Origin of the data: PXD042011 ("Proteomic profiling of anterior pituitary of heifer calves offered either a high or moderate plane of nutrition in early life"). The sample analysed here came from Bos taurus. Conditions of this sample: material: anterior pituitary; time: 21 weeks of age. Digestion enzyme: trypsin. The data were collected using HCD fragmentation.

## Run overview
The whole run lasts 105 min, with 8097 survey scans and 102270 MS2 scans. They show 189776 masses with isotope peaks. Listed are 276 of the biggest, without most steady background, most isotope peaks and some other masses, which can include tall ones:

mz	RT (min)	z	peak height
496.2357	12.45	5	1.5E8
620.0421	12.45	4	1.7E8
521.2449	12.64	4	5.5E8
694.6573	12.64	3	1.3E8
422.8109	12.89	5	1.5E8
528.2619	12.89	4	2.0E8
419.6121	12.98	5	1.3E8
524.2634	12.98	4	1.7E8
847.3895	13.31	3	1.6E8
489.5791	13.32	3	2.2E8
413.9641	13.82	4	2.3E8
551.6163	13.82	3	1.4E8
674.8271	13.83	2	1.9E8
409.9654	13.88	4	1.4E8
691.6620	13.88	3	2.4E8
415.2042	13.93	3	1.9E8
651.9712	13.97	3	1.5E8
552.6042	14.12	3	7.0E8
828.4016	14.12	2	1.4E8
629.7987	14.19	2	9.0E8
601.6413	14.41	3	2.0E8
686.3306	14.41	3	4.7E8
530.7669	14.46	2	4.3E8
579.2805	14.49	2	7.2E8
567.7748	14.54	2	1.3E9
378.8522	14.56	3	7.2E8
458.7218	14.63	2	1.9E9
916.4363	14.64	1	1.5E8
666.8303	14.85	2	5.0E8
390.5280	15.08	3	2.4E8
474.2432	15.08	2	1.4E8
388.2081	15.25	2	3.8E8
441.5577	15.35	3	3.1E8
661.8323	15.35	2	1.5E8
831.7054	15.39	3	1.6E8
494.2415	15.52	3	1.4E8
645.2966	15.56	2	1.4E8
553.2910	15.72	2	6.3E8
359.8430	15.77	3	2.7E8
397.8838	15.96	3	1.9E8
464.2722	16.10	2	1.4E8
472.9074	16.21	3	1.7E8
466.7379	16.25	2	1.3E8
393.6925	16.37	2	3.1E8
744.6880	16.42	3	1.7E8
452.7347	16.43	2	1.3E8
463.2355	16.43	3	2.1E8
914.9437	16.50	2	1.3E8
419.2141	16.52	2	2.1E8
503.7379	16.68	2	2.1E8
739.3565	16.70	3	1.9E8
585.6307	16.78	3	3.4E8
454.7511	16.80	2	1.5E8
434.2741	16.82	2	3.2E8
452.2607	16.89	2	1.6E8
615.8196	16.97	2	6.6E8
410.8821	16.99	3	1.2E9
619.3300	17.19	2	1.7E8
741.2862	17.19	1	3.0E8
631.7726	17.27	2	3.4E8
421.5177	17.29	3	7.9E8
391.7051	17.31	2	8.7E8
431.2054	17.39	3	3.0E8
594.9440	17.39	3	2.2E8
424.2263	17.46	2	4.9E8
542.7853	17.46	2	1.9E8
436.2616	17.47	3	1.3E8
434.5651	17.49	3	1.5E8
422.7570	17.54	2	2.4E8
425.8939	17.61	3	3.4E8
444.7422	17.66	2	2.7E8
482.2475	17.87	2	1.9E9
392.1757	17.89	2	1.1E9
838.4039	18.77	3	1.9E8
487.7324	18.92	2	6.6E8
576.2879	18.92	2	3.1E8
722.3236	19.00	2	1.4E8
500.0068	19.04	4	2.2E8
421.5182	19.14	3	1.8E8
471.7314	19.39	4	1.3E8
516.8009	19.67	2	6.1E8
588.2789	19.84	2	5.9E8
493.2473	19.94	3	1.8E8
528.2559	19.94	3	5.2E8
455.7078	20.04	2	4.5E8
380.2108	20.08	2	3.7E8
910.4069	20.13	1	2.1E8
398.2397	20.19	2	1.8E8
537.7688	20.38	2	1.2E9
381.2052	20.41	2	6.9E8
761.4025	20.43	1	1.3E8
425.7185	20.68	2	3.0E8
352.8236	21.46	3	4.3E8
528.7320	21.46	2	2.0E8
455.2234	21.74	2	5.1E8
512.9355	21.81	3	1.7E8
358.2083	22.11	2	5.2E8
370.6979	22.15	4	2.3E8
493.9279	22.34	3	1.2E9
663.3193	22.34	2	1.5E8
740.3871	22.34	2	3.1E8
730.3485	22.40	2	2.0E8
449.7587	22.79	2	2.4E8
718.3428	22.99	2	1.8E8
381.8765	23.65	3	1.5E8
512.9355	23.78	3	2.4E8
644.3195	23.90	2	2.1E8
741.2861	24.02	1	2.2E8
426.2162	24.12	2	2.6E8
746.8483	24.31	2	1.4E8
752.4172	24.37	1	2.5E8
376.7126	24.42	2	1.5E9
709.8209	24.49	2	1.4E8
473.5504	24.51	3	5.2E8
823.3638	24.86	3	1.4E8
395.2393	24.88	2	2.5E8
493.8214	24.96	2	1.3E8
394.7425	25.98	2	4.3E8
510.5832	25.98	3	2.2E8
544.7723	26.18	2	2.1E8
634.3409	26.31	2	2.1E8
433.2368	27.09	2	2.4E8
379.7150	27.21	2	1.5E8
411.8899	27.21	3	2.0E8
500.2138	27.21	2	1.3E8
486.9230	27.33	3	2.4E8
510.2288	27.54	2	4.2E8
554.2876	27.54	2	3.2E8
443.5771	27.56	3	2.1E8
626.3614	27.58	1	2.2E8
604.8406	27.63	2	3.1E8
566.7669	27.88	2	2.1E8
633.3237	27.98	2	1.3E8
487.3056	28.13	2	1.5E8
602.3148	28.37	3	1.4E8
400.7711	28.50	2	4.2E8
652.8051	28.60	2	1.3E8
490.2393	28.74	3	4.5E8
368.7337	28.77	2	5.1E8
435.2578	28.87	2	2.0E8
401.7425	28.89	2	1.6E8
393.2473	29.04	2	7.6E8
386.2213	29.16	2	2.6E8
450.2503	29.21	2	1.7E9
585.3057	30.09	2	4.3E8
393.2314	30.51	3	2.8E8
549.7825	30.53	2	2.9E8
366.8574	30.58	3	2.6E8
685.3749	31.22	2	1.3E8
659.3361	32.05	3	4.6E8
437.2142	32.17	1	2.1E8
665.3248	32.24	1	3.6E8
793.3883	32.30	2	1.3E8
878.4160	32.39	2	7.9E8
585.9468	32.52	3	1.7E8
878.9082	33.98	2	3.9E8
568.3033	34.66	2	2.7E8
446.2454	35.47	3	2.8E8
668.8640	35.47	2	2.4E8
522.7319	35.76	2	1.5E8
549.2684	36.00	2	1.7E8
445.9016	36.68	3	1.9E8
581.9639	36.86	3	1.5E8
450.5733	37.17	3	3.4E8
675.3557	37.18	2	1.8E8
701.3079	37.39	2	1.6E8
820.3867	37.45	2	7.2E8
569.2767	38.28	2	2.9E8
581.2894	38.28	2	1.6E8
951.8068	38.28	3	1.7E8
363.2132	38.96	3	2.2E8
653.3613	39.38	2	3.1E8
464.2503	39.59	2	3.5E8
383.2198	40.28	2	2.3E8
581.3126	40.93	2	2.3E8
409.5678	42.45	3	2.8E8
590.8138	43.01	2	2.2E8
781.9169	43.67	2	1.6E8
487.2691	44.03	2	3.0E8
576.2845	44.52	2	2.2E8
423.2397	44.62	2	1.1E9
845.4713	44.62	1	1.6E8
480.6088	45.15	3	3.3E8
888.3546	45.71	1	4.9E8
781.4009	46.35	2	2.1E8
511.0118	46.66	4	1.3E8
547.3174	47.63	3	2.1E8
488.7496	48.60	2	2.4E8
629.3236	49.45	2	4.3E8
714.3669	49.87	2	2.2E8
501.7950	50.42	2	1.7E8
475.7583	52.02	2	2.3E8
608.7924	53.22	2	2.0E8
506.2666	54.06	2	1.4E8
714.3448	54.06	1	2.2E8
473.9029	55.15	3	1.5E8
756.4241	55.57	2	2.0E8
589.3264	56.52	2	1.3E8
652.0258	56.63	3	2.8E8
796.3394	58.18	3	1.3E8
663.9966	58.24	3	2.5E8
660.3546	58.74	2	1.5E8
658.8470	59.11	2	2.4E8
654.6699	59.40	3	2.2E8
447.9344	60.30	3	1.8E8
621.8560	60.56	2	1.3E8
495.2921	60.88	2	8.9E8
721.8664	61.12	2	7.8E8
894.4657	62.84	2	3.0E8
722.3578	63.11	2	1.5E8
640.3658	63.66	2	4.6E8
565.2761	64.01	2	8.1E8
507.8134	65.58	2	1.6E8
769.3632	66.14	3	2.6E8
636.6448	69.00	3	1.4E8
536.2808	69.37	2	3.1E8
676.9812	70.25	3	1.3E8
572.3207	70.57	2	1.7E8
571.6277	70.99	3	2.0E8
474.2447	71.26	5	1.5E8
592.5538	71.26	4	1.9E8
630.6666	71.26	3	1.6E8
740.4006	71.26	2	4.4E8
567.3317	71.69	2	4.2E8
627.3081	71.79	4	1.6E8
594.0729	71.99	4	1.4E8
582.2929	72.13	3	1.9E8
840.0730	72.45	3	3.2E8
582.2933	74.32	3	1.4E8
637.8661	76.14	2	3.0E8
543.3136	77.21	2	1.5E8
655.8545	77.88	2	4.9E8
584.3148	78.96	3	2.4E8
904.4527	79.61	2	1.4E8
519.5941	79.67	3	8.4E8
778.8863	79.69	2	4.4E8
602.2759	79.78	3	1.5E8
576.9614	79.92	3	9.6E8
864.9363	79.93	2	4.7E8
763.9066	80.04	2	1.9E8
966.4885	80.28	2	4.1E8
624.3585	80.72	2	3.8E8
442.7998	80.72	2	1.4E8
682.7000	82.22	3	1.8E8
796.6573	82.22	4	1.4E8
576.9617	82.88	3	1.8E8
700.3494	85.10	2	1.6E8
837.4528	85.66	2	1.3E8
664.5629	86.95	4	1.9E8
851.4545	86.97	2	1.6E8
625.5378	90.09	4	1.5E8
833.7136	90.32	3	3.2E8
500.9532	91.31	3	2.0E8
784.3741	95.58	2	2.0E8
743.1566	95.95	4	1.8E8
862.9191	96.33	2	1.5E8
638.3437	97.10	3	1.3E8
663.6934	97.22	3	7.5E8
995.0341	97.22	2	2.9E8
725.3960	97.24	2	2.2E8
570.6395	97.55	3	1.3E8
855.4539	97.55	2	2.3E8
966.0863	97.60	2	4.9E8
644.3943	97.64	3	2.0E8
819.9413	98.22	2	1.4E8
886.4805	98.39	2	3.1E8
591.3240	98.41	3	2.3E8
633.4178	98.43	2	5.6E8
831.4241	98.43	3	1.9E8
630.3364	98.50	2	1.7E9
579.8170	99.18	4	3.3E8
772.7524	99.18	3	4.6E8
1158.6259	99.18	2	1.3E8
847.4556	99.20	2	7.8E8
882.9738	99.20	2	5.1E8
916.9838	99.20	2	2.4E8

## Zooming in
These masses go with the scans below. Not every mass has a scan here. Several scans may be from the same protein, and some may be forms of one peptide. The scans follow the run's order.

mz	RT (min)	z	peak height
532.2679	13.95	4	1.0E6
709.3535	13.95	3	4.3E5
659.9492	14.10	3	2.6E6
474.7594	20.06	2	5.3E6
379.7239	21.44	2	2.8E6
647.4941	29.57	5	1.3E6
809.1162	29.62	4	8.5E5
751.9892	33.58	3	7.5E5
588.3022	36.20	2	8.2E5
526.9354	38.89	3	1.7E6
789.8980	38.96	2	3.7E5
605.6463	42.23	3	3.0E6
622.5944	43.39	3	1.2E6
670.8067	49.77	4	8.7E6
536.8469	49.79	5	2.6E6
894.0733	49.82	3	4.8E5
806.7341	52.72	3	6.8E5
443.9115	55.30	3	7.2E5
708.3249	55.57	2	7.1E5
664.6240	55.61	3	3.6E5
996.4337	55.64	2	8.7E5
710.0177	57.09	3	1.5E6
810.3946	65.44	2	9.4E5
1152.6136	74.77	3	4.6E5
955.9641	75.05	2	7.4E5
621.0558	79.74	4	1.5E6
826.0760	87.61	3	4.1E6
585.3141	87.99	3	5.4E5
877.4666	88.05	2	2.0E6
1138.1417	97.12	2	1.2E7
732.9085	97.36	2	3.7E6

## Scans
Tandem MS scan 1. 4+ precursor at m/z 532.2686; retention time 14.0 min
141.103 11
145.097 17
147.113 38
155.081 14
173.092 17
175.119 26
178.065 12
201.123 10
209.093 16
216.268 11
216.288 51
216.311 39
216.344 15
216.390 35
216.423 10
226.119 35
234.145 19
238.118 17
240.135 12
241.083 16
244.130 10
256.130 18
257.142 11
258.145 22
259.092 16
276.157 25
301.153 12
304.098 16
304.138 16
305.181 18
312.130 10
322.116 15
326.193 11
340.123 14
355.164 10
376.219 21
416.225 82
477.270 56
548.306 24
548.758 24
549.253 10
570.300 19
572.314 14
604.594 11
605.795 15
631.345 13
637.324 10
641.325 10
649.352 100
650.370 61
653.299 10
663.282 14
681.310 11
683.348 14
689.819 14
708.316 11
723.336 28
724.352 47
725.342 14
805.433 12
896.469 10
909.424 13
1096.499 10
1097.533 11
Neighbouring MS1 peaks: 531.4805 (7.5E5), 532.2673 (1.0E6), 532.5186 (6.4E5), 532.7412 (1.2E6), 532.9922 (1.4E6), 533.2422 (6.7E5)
Top candidate: SSHGSSKPQEAPQGVTATAASK
Certainty: confident
Protein: Neurobeachin (NBEA, A0A3Q1MIS5)
Peaks accounted for: 649.352 (y7), 477.270 (y5), 147.113 (y1), 226.119 (ATA-H2O internal), 548.306 (y6), 548.758 (b11 2+), 258.145 (GVT internal), 376.219 (y4), 234.145 (y2), 305.181 (y3), 689.819 (b14 2+), 631.345 (y7-H2O), 240.135 (GVT-H2O internal), 805.433 (y9), 681.310 (b14-NH3 2+), 244.130 (ATA internal), 355.164 (PQE internal), 312.130 (b3), 1096.499 (b11), 653.299 (b7-H2O)

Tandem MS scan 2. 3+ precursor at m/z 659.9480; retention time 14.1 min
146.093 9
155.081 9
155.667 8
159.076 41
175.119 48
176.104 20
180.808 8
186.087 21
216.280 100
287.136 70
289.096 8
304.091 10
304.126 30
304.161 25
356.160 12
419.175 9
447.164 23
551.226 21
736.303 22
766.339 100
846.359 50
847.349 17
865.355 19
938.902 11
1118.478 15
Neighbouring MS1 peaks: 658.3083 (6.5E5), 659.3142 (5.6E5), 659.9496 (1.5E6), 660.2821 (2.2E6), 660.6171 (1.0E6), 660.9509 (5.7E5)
Top candidate: TGQC(+57.02)PC(+57.02)RPGVEGQTC(+57.02)DR
Certainty: confident
Protein: Laminin subunit gamma 3 (LAMC3, F1N0T1)
Peaks accounted for: 766.339 (y13 2+), 287.136 (b3), 846.359 (y14 2+), 175.119 (y1), 159.076 (b2), 447.164 (b4), 736.303 (y6), 186.087 (GQ internal), 551.226 (y4), 865.355 (y7), 847.349 (y7-H2O), 1118.478 (y10), 938.902 (y16 2+), 419.175 (a4), 155.081 (PG internal), 289.096 (QC(+57.02) internal)

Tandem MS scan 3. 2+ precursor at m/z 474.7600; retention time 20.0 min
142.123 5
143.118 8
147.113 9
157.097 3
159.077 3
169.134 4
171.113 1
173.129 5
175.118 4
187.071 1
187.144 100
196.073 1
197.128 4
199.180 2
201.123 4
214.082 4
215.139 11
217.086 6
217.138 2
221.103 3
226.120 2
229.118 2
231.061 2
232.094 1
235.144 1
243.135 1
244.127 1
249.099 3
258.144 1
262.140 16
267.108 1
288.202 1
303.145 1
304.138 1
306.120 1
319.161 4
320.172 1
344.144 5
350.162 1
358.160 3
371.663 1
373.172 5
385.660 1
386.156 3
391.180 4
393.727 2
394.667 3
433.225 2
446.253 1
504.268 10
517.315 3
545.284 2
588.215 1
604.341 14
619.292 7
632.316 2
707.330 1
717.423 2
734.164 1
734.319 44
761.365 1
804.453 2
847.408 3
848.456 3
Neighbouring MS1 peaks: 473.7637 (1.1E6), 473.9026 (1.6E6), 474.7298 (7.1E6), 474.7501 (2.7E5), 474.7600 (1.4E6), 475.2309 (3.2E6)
Top candidate: GSSLSTQLR
Certainty: fairly confident
Protein: Laminin subunit gamma 3 (LAMC3, F1N0T1)
Peaks accounted for: 604.341 (y5), 175.118 (y1), 214.082 (b3-H2O), 517.315 (y4), 804.453 (y7), 717.423 (y6), 393.727 (y7-H2O 2+), 288.202 (y2), 232.094 (b3), 446.253 (y8 2+)

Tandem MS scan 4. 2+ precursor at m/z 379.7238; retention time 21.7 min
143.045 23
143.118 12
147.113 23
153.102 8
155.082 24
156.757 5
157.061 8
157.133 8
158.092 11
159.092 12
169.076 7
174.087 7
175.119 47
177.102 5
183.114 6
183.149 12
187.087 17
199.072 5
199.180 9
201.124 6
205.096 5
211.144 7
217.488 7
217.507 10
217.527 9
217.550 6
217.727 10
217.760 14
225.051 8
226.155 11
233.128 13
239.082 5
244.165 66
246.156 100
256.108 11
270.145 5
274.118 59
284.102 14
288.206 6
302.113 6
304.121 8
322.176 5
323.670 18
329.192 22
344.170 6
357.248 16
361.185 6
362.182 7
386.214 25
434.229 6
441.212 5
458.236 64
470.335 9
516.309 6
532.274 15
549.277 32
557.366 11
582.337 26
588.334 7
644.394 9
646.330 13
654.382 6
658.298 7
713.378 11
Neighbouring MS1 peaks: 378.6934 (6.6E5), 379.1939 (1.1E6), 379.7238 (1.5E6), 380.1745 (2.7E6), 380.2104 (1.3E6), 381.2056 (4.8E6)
Top candidate: NSSILPK
Certainty: fairly confident
Protein: Sorting and assembly machinery component 50 homolog (SAMM50, Q2HJ55)
Peaks accounted for: 244.165 (y2), 147.113 (y1), 357.248 (y3), 557.366 (y5), 226.155 (y2-H2O), 470.335 (y4), 644.394 (y6), 174.087 (a2)

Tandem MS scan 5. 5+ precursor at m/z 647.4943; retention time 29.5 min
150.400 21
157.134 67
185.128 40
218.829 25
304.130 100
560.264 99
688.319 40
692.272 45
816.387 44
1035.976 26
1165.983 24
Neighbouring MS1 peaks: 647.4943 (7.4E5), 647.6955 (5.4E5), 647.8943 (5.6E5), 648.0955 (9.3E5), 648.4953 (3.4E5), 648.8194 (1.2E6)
Top candidate: LAEASHTC(+57.02)GRPPEDFC(+57.02)PHVGAQGAGAPC(+57.02)QR
Certainty: tentative
Protein: Laminin subunit gamma 3 (LAMC3, F1N0T1), if the peptide is right
Peaks accounted for: 560.264 (y4), 157.134 (a2), 816.387 (y8), 688.319 (y6), 185.128 (b2)

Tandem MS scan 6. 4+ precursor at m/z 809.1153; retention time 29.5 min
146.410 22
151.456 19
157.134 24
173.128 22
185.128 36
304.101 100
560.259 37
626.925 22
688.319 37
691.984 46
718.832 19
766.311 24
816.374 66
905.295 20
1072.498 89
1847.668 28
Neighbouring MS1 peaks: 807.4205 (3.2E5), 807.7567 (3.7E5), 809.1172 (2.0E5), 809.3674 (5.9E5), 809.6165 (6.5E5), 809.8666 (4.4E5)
Top candidate: LAEASHTC(+57.02)GRPPEDFC(+57.02)PHVGAQGAGAPC(+57.02)QR
Certainty: tentative
Protein: Laminin subunit gamma 3 (LAMC3, F1N0T1), if the peptide is right
Peaks accounted for: 1072.498 (y11), 816.374 (y8), 560.259 (y4), 688.319 (y6), 185.128 (b2), 157.134 (a2)

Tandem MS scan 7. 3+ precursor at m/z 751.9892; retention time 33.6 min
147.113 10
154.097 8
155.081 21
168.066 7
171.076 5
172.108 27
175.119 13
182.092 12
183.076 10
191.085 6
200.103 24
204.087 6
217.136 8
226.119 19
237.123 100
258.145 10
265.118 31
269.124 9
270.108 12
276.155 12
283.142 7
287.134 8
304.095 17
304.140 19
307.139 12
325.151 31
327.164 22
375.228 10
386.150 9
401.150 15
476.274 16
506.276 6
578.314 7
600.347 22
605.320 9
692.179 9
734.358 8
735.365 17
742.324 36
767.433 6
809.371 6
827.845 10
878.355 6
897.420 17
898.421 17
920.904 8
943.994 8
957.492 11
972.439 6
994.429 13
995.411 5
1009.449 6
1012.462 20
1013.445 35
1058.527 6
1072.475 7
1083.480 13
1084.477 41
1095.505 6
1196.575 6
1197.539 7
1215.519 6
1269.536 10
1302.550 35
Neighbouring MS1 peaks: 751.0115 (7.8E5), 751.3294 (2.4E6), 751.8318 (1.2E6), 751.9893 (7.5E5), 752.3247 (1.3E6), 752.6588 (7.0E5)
Top candidate: WSPQTPC(+57.02)QPC(+57.02)DC(+57.02)HPAGSLR
Certainty: fairly confident
Protein: Laminin subunit gamma 3 (LAMC3, F1N0T1)
Peaks accounted for: 600.347 (y6), 1012.462 (y9), 898.421 (y8 iso1), 897.420 (y8), 175.119 (y1), 994.429 (y9-H2O), 1269.536 (y11), 827.845 (y14 2+), 375.228 (y3), 878.355 (y15 2+), 995.411 (y9-NH3)

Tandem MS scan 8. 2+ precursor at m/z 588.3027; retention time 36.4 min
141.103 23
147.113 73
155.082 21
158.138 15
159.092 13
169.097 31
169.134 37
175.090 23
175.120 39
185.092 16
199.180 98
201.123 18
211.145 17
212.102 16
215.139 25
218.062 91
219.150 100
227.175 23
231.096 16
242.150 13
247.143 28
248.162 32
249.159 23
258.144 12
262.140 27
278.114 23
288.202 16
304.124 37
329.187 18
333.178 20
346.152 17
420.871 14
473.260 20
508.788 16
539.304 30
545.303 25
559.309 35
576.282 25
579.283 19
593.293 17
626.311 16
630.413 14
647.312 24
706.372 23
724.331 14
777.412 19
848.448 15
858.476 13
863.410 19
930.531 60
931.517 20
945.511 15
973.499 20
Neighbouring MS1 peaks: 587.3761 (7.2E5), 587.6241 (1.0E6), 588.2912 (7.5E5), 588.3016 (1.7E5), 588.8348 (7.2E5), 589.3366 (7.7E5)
Top candidate: ETPAAFPDTVK
Certainty: confident
Protein: Neurobeachin (NBEA, A0A3Q1MIS5)
Peaks accounted for: 147.113 (y1), 559.309 (y5), 706.372 (y6), 473.260 (y9 2+), 777.412 (y7), 231.096 (b2), 945.511 (y9), 848.448 (y8)

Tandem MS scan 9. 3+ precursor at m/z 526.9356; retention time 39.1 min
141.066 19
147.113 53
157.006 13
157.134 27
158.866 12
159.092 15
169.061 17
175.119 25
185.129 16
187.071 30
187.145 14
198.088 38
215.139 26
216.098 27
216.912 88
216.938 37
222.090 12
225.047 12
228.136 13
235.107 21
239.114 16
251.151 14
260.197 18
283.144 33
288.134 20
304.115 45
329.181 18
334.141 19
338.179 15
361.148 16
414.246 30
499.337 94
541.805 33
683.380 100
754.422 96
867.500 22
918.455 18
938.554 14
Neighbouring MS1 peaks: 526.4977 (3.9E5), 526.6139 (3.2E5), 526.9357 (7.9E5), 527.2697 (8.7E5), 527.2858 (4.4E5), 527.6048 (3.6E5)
Top candidate: EGFYGSALAPRPADK
Certainty: confident
Protein: Laminin subunit gamma 3 (LAMC3, F1N0T1)
Peaks accounted for: 683.380 (y6), 754.422 (y7), 147.113 (y1), 198.088 (GSA-H2O internal), 541.805 (y11 2+), 187.071 (b2), 216.098 (GSA internal), 867.500 (y8), 334.141 (b3), 329.181 (GSAL internal), 169.061 (b2-H2O), 938.554 (y9)

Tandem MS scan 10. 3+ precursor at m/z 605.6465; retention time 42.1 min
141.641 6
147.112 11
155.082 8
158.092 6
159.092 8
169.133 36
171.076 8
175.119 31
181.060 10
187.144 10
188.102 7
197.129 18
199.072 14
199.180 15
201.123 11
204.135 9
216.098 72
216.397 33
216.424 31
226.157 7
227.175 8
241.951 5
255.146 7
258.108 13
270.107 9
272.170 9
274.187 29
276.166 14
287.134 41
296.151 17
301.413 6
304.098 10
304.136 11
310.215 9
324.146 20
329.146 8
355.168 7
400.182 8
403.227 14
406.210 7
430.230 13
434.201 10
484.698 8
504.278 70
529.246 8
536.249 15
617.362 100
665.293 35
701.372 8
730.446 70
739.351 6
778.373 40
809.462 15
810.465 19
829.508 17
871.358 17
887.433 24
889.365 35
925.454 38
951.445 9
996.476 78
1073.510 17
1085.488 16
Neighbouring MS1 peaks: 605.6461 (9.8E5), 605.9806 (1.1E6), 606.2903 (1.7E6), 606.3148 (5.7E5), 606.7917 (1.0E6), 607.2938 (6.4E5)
Top candidate: TSGHSTSSSGPVLLTEVR
Certainty: fairly confident
Protein: Laminin subunit gamma 3 (LAMC3, F1N0T1)
Peaks accounted for: 617.362 (y5), 504.278 (y4), 730.446 (y6), 889.365 (b10), 175.119 (y1), 274.187 (y2), 871.358 (b10-H2O), 829.508 (y7), 1085.488 (b12), 403.227 (y3), 310.215 (PVL internal), 171.076 (b2-H2O), 158.092 (y1-NH3)
Probably mixed in: ADAAAPPPPFVR (2+, m/z 604.82): 258.108 (b3), 329.146 (b4), 400.182 (b5), 809.462 (y7)

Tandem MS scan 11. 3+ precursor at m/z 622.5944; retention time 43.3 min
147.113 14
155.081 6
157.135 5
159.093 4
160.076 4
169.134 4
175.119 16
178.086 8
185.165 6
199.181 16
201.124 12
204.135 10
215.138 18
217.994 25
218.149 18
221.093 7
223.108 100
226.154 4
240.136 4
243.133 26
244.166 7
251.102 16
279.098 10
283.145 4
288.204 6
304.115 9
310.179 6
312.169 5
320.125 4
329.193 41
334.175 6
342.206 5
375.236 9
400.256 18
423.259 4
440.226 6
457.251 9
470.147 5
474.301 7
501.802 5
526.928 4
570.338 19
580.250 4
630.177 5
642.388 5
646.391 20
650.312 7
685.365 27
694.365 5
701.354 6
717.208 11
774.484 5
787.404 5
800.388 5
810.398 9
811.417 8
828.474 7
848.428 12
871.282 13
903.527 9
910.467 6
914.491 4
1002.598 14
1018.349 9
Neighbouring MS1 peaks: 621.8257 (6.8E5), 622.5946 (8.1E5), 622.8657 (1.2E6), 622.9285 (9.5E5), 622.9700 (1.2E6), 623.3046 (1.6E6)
Top candidate: DC(+57.02)GHC(+57.02)SPGFYDLQPGR
Certainty: confident
Protein: Laminin subunit gamma 3 (LAMC3, F1N0T1)
Peaks accounted for: 329.193 (y3), 685.365 (y6), 570.338 (y5), 175.119 (y1), 871.282 (b8), 848.428 (y7), 717.208 (b6), 1018.349 (b9), 457.251 (y4), 334.175 (y6-H2O 2+), 440.226 (y4-NH3), 470.147 (b4), 630.177 (b5), 312.169 (y3-NH3)

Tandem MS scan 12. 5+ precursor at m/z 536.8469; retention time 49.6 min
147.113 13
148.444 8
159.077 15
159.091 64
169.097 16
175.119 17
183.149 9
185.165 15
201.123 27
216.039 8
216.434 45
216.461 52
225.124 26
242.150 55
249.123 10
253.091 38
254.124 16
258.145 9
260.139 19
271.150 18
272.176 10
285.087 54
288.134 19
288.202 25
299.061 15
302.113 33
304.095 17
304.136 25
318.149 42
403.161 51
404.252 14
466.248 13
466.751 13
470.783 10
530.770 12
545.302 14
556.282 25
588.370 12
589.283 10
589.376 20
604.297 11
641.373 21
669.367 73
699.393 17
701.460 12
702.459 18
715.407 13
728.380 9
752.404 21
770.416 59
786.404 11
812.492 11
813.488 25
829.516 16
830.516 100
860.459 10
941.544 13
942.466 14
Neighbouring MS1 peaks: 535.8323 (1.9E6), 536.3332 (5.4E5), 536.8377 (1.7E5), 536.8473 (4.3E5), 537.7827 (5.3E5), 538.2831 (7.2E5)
Top candidate: DHPDLQGHPTDEMFESVGDRELR
Certainty: fairly confident
Protein: Lectin, mannose binding 1 (LMAN1, F1ME46)
Peaks accounted for: 253.091 (b2), 288.202 (y2), 175.119 (y1), 466.751 (y8 2+ iso1), 466.248 (y8 2+), 530.770 (y9 2+), 604.297 (y10 2+)

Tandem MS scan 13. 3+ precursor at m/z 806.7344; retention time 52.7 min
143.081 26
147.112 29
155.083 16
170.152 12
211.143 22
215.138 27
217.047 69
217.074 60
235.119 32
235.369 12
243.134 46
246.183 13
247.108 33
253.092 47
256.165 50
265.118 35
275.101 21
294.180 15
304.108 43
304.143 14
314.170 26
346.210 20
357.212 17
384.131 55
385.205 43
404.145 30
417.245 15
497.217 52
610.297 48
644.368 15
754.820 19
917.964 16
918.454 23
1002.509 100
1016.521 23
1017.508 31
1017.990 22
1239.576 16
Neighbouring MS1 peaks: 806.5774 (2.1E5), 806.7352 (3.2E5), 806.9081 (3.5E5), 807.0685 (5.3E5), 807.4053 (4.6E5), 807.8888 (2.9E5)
Top candidate: AALEAQQELEDRYQEVQAAQK
Certainty: fairly confident
Protein: Laminin subunit gamma 3 (LAMC3, F1N0T1)
Peaks accounted for: 256.165 (b3), 385.205 (b4), 1017.508 (y17 2+), 147.112 (y1), 143.081 (b2), 314.170 (ALE internal), 346.210 (y3), 357.212 (a4), 917.964 (y15 2+), 644.368 (y6), 417.245 (y4)

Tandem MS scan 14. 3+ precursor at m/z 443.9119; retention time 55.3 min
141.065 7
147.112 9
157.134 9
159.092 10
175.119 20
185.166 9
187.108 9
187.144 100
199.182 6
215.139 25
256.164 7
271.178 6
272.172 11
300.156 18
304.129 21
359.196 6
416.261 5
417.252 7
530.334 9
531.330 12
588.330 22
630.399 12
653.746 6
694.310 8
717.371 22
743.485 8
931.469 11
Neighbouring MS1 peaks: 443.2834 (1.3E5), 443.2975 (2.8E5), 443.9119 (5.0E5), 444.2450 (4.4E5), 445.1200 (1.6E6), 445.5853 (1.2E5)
Top candidate: TLLADVEGMKPR
Certainty: confident
Protein: Laminin subunit gamma 3 (LAMC3, F1N0T1)
Peaks accounted for: 187.144 (a2), 215.139 (b2), 588.330 (y5), 717.371 (y6), 175.119 (y1), 300.156 (LAD internal), 931.469 (y8), 272.172 (y2)

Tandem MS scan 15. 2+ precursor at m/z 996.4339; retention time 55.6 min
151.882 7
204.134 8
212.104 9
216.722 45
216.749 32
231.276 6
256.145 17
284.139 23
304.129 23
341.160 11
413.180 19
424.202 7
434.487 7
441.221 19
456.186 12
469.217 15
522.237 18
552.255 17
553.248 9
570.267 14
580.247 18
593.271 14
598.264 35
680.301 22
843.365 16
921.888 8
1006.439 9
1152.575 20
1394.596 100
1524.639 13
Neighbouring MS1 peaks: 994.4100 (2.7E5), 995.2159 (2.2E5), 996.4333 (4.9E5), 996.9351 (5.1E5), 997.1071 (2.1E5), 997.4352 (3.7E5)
Top candidate: AGGPWEPYQYYSASC(+57.02)QK
Certainty: fairly confident
Protein: Laminin subunit gamma 3 (LAMC3, F1N0T1)
Peaks accounted for: 1394.596 (y11), 598.264 (b6), 284.139 (PW internal), 680.301 (y6), 413.180 (PWE internal), 441.221 (a5), 522.237 (y4), 580.247 (b6-H2O), 256.145 (PW-CO internal), 843.365 (y7), 469.217 (b5), 593.271 (y5), 570.267 (a6), 341.160 (GPW internal), 1006.439 (y8), 212.104 (GGP internal)

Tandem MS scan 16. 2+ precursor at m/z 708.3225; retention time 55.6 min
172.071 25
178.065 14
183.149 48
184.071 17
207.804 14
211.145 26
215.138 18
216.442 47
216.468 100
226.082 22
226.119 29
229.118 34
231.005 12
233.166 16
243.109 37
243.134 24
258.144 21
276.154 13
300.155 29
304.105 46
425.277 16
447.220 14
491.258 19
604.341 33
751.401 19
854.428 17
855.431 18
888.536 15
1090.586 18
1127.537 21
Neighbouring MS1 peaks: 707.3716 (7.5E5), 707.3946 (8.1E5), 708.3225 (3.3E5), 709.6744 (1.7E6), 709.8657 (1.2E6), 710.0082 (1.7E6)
Top candidate: C(+57.02)QDNFFLTASGR
Certainty: fairly confident
Protein: Laminin subunit gamma 3 (LAMC3, F1N0T1)
Peaks accounted for: 604.341 (y6), 1127.537 (y10), 751.401 (y7), 491.258 (y5)

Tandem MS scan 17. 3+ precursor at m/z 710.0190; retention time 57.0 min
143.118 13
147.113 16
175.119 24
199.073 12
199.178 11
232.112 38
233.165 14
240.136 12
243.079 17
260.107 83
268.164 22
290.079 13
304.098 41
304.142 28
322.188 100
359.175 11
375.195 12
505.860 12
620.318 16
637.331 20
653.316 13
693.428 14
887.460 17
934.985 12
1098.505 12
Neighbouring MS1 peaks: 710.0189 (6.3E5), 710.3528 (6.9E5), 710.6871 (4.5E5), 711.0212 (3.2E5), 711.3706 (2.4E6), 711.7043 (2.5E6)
Top candidate: VC(+57.02)VAAAQFQEHHILSDFR
Certainty: fairly confident
Protein: Laminin subunit gamma 3 (LAMC3, F1N0T1)
Peaks accounted for: 322.188 (y2), 260.107 (b2), 232.112 (a2), 175.119 (y1), 637.331 (y5), 359.175 (b3)

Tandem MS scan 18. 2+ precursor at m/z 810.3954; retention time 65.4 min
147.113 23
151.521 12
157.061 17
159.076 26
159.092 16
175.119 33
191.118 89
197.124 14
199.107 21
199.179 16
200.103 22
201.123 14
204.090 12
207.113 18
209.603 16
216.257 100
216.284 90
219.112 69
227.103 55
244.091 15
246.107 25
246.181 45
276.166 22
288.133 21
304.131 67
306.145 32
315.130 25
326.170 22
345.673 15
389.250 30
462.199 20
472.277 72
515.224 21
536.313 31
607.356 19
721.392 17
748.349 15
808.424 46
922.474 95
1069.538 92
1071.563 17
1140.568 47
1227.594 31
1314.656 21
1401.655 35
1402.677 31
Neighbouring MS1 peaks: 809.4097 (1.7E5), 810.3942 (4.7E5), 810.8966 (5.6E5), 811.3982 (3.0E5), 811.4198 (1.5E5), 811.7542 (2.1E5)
Top candidate: AFSSSAFNSNAFLTR
Certainty: confident
Protein: Ran GTPase-activating protein 1 (RANGAP1, A0A3Q1NF03)
Peaks accounted for: 922.474 (y8), 1069.538 (y9), 191.118 (a2), 219.112 (b2), 1140.568 (y10), 808.424 (y7), 1401.655 (y13), 175.119 (y1), 306.145 (b3), 536.313 (y4), 1227.594 (y11), 389.250 (y3), 159.076 (SA internal), 246.107 (SSA internal), 276.166 (y2), 288.133 (b3-H2O), 1314.656 (y12), 462.199 (b5-H2O), 607.356 (y5), 721.392 (y6)

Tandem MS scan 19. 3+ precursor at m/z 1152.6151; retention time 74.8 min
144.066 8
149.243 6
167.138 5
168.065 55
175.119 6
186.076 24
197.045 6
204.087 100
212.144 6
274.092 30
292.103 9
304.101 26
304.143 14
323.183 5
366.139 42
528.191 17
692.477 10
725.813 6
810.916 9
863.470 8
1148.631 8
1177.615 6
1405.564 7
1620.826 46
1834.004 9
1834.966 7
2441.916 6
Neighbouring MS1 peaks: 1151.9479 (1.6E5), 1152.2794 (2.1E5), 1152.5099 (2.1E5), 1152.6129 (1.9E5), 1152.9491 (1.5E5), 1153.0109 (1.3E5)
Top candidate: KPPPGSLAVTTVGATAAGSGLPTGSTSNIFAATGATPK at M+2
Certainty: tentative
Protein: Neurobeachin (NBEA, A0A3Q1MIS5), if the peptide is right
Peaks accounted for: 1620.826 (y17), 810.916 (y17 2+), 1834.004 (b21), 863.470 (y9), 1177.615 (y12), 323.183 (y7 2+)

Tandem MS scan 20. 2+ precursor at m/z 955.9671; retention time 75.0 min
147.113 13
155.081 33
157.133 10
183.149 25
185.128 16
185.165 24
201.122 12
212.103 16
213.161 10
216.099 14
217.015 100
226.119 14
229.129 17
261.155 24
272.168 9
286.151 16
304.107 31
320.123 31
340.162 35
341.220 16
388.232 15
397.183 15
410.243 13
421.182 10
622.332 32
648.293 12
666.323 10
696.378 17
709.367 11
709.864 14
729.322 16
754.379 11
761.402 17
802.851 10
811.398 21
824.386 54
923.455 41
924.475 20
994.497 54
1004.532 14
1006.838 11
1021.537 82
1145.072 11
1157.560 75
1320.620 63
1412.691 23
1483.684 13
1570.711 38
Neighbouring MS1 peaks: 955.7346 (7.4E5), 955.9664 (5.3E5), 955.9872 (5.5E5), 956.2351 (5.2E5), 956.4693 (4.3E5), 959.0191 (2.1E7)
Top candidate: VLQSYYYAVSDFSVGGR
Certainty: confident
Protein: Laminin subunit gamma 3 (LAMC3, F1N0T1)
Peaks accounted for: 1157.560 (y11), 1320.620 (y12), 824.386 (y8), 994.497 (y10), 923.455 (y9), 1570.711 (y14), 622.332 (y6), 185.165 (a2), 341.220 (b3), 388.232 (y4), 1483.684 (y13), 410.243 (b4-H2O), 754.379 (b6), 213.161 (b2)

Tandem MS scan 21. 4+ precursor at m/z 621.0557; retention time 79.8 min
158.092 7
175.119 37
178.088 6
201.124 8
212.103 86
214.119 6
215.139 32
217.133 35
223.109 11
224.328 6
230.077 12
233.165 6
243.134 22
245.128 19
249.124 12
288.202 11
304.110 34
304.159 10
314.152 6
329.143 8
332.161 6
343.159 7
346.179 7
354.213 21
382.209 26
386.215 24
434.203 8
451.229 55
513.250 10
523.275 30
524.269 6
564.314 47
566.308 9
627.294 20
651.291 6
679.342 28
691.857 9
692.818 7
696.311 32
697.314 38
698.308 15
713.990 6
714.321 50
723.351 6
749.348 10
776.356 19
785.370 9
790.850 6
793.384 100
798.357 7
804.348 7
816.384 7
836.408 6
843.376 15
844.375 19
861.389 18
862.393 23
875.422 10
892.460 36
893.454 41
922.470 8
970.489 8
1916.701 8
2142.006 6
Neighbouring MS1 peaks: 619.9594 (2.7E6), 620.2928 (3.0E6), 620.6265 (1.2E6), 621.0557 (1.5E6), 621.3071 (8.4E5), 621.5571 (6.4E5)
Top candidate: IEPFTTFFLNANDGKFDHPNR at M+1
Certainty: fairly confident
Protein: Neurobeachin (NBEA, A0A3Q1MIS5)
Peaks accounted for: 175.119 (y1), 215.139 (a2), 523.275 (y4), 386.215 (y3), 243.134 (b2), 785.370 (y6), 970.489 (y8), 692.818 (y12 2+), 158.092 (y1-NH3)

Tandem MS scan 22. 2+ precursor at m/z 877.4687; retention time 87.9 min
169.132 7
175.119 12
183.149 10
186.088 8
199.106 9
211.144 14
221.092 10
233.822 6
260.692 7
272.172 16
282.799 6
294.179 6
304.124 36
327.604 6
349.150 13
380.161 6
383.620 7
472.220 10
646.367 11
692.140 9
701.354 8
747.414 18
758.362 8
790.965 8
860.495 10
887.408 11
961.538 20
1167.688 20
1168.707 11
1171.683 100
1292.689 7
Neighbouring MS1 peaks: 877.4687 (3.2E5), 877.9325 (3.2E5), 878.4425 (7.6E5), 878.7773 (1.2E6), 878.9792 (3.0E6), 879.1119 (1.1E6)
Top candidate: FSYGQPLTLTFQVPR
Certainty: confident
Protein: Laminin subunit gamma 3 (LAMC3, F1N0T1)
Peaks accounted for: 1171.683 (y10), 961.538 (y8), 747.414 (y6), 272.172 (y2), 211.144 (PL internal), 349.150 (YGQ internal), 175.119 (y1), 646.367 (y5), 183.149 (PL-CO internal), 221.092 (YG internal), 860.495 (y7), 186.088 (GQ internal), 380.161 (b3-H2O)

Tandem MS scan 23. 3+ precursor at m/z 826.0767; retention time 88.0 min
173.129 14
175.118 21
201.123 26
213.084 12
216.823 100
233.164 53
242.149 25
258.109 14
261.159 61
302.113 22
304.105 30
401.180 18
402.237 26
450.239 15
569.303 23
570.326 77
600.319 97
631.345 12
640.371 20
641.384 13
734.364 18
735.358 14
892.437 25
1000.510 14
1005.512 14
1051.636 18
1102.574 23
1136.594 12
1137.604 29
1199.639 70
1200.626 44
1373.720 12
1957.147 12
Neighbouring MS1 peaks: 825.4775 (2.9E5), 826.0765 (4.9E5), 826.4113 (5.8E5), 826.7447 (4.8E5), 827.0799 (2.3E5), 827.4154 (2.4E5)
Top candidate: FLLQETSEDVDPPLSAFHFQR
Certainty: fairly confident
Protein: Laminin subunit gamma 3 (LAMC3, F1N0T1)
Peaks accounted for: 600.319 (y10 2+), 1199.639 (y10), 261.159 (b2), 233.164 (a2), 201.123 (LS internal), 242.149 (LQ internal), 892.437 (y7), 1102.574 (y9), 175.118 (y1), 734.364 (y5), 450.239 (y3), 1005.512 (y8), 173.129 (LS-CO internal), 258.109 (QE internal), 631.345 (b5), 213.084 (DP internal)

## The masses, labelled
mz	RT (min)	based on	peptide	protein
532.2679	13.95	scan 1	SSHGSSKPQEAPQGVTATAASK	NBEA
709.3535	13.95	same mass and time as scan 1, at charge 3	SSHGSSKPQEAPQGVTATAASK	NBEA
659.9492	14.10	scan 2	TGQC(+57.02)PC(+57.02)RPGVEGQTC(+57.02)DR	LAMC3
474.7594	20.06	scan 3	GSSLSTQLR	LAMC3
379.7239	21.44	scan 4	NSSILPK	SAMM50
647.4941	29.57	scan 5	LAEASHTC(+57.02)GRPPEDFC(+57.02)PHVGAQGAGAPC(+57.02)QR (uncertain)	LAMC3, if the peptide is right
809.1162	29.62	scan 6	LAEASHTC(+57.02)GRPPEDFC(+57.02)PHVGAQGAGAPC(+57.02)QR (uncertain)	LAMC3, if the peptide is right
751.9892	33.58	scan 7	WSPQTPC(+57.02)QPC(+57.02)DC(+57.02)HPAGSLR	LAMC3
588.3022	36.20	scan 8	ETPAAFPDTVK	NBEA
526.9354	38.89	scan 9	EGFYGSALAPRPADK	LAMC3
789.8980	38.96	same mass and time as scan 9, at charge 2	EGFYGSALAPRPADK	LAMC3
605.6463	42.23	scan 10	TSGHSTSSSGPVLLTEVR	LAMC3
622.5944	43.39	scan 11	DC(+57.02)GHC(+57.02)SPGFYDLQPGR	LAMC3
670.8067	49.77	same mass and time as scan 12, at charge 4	DHPDLQGHPTDEMFESVGDRELR	LMAN1
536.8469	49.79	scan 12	DHPDLQGHPTDEMFESVGDRELR	LMAN1
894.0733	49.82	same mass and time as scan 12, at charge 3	DHPDLQGHPTDEMFESVGDRELR	LMAN1
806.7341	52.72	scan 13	AALEAQQELEDRYQEVQAAQK	LAMC3
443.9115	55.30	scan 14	TLLADVEGMKPR	LAMC3
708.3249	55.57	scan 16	C(+57.02)QDNFFLTASGR	LAMC3
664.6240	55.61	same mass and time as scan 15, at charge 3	AGGPWEPYQYYSASC(+57.02)QK	LAMC3
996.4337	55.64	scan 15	AGGPWEPYQYYSASC(+57.02)QK	LAMC3
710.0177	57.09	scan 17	VC(+57.02)VAAAQFQEHHILSDFR	LAMC3
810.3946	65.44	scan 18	AFSSSAFNSNAFLTR	RANGAP1
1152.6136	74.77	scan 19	KPPPGSLAVTTVGATAAGSGLPTGSTSNIFAATGATPK at M+2 (uncertain)	NBEA, if the peptide is right
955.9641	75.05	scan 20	VLQSYYYAVSDFSVGGR	LAMC3
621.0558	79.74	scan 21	IEPFTTFFLNANDGKFDHPNR at M+1	NBEA
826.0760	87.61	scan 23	FLLQETSEDVDPPLSAFHFQR	LAMC3
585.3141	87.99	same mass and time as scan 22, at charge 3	FSYGQPLTLTFQVPR	LAMC3
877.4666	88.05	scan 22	FSYGQPLTLTFQVPR	LAMC3
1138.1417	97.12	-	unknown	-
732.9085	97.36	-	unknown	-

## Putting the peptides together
- Scans 1, 8 and 21: 3 peptides of Neurobeachin (NBEA, A0A3Q1MIS5). These scans cover residues 1496-1517, 1642-1652 and 2391-2411 of its 2966 residues. Scan 19 may belong here too.
- Scans 2, 3, 7, 9, 10, 11, 13, 14, 15, 16, 17, 20, 22 and 23: 14 peptides of Laminin subunit gamma 3 (LAMC3, F1N0T1). These scans cover residues 154-170, 255-271, 375-393, 489-506, 554-577, 608-628, 640-657, 850-864, 899-914, 935-951, 999-1010, 1207-1227 and 1345-1356 of its 1583 residues. Scans 5 and 6 may belong here too.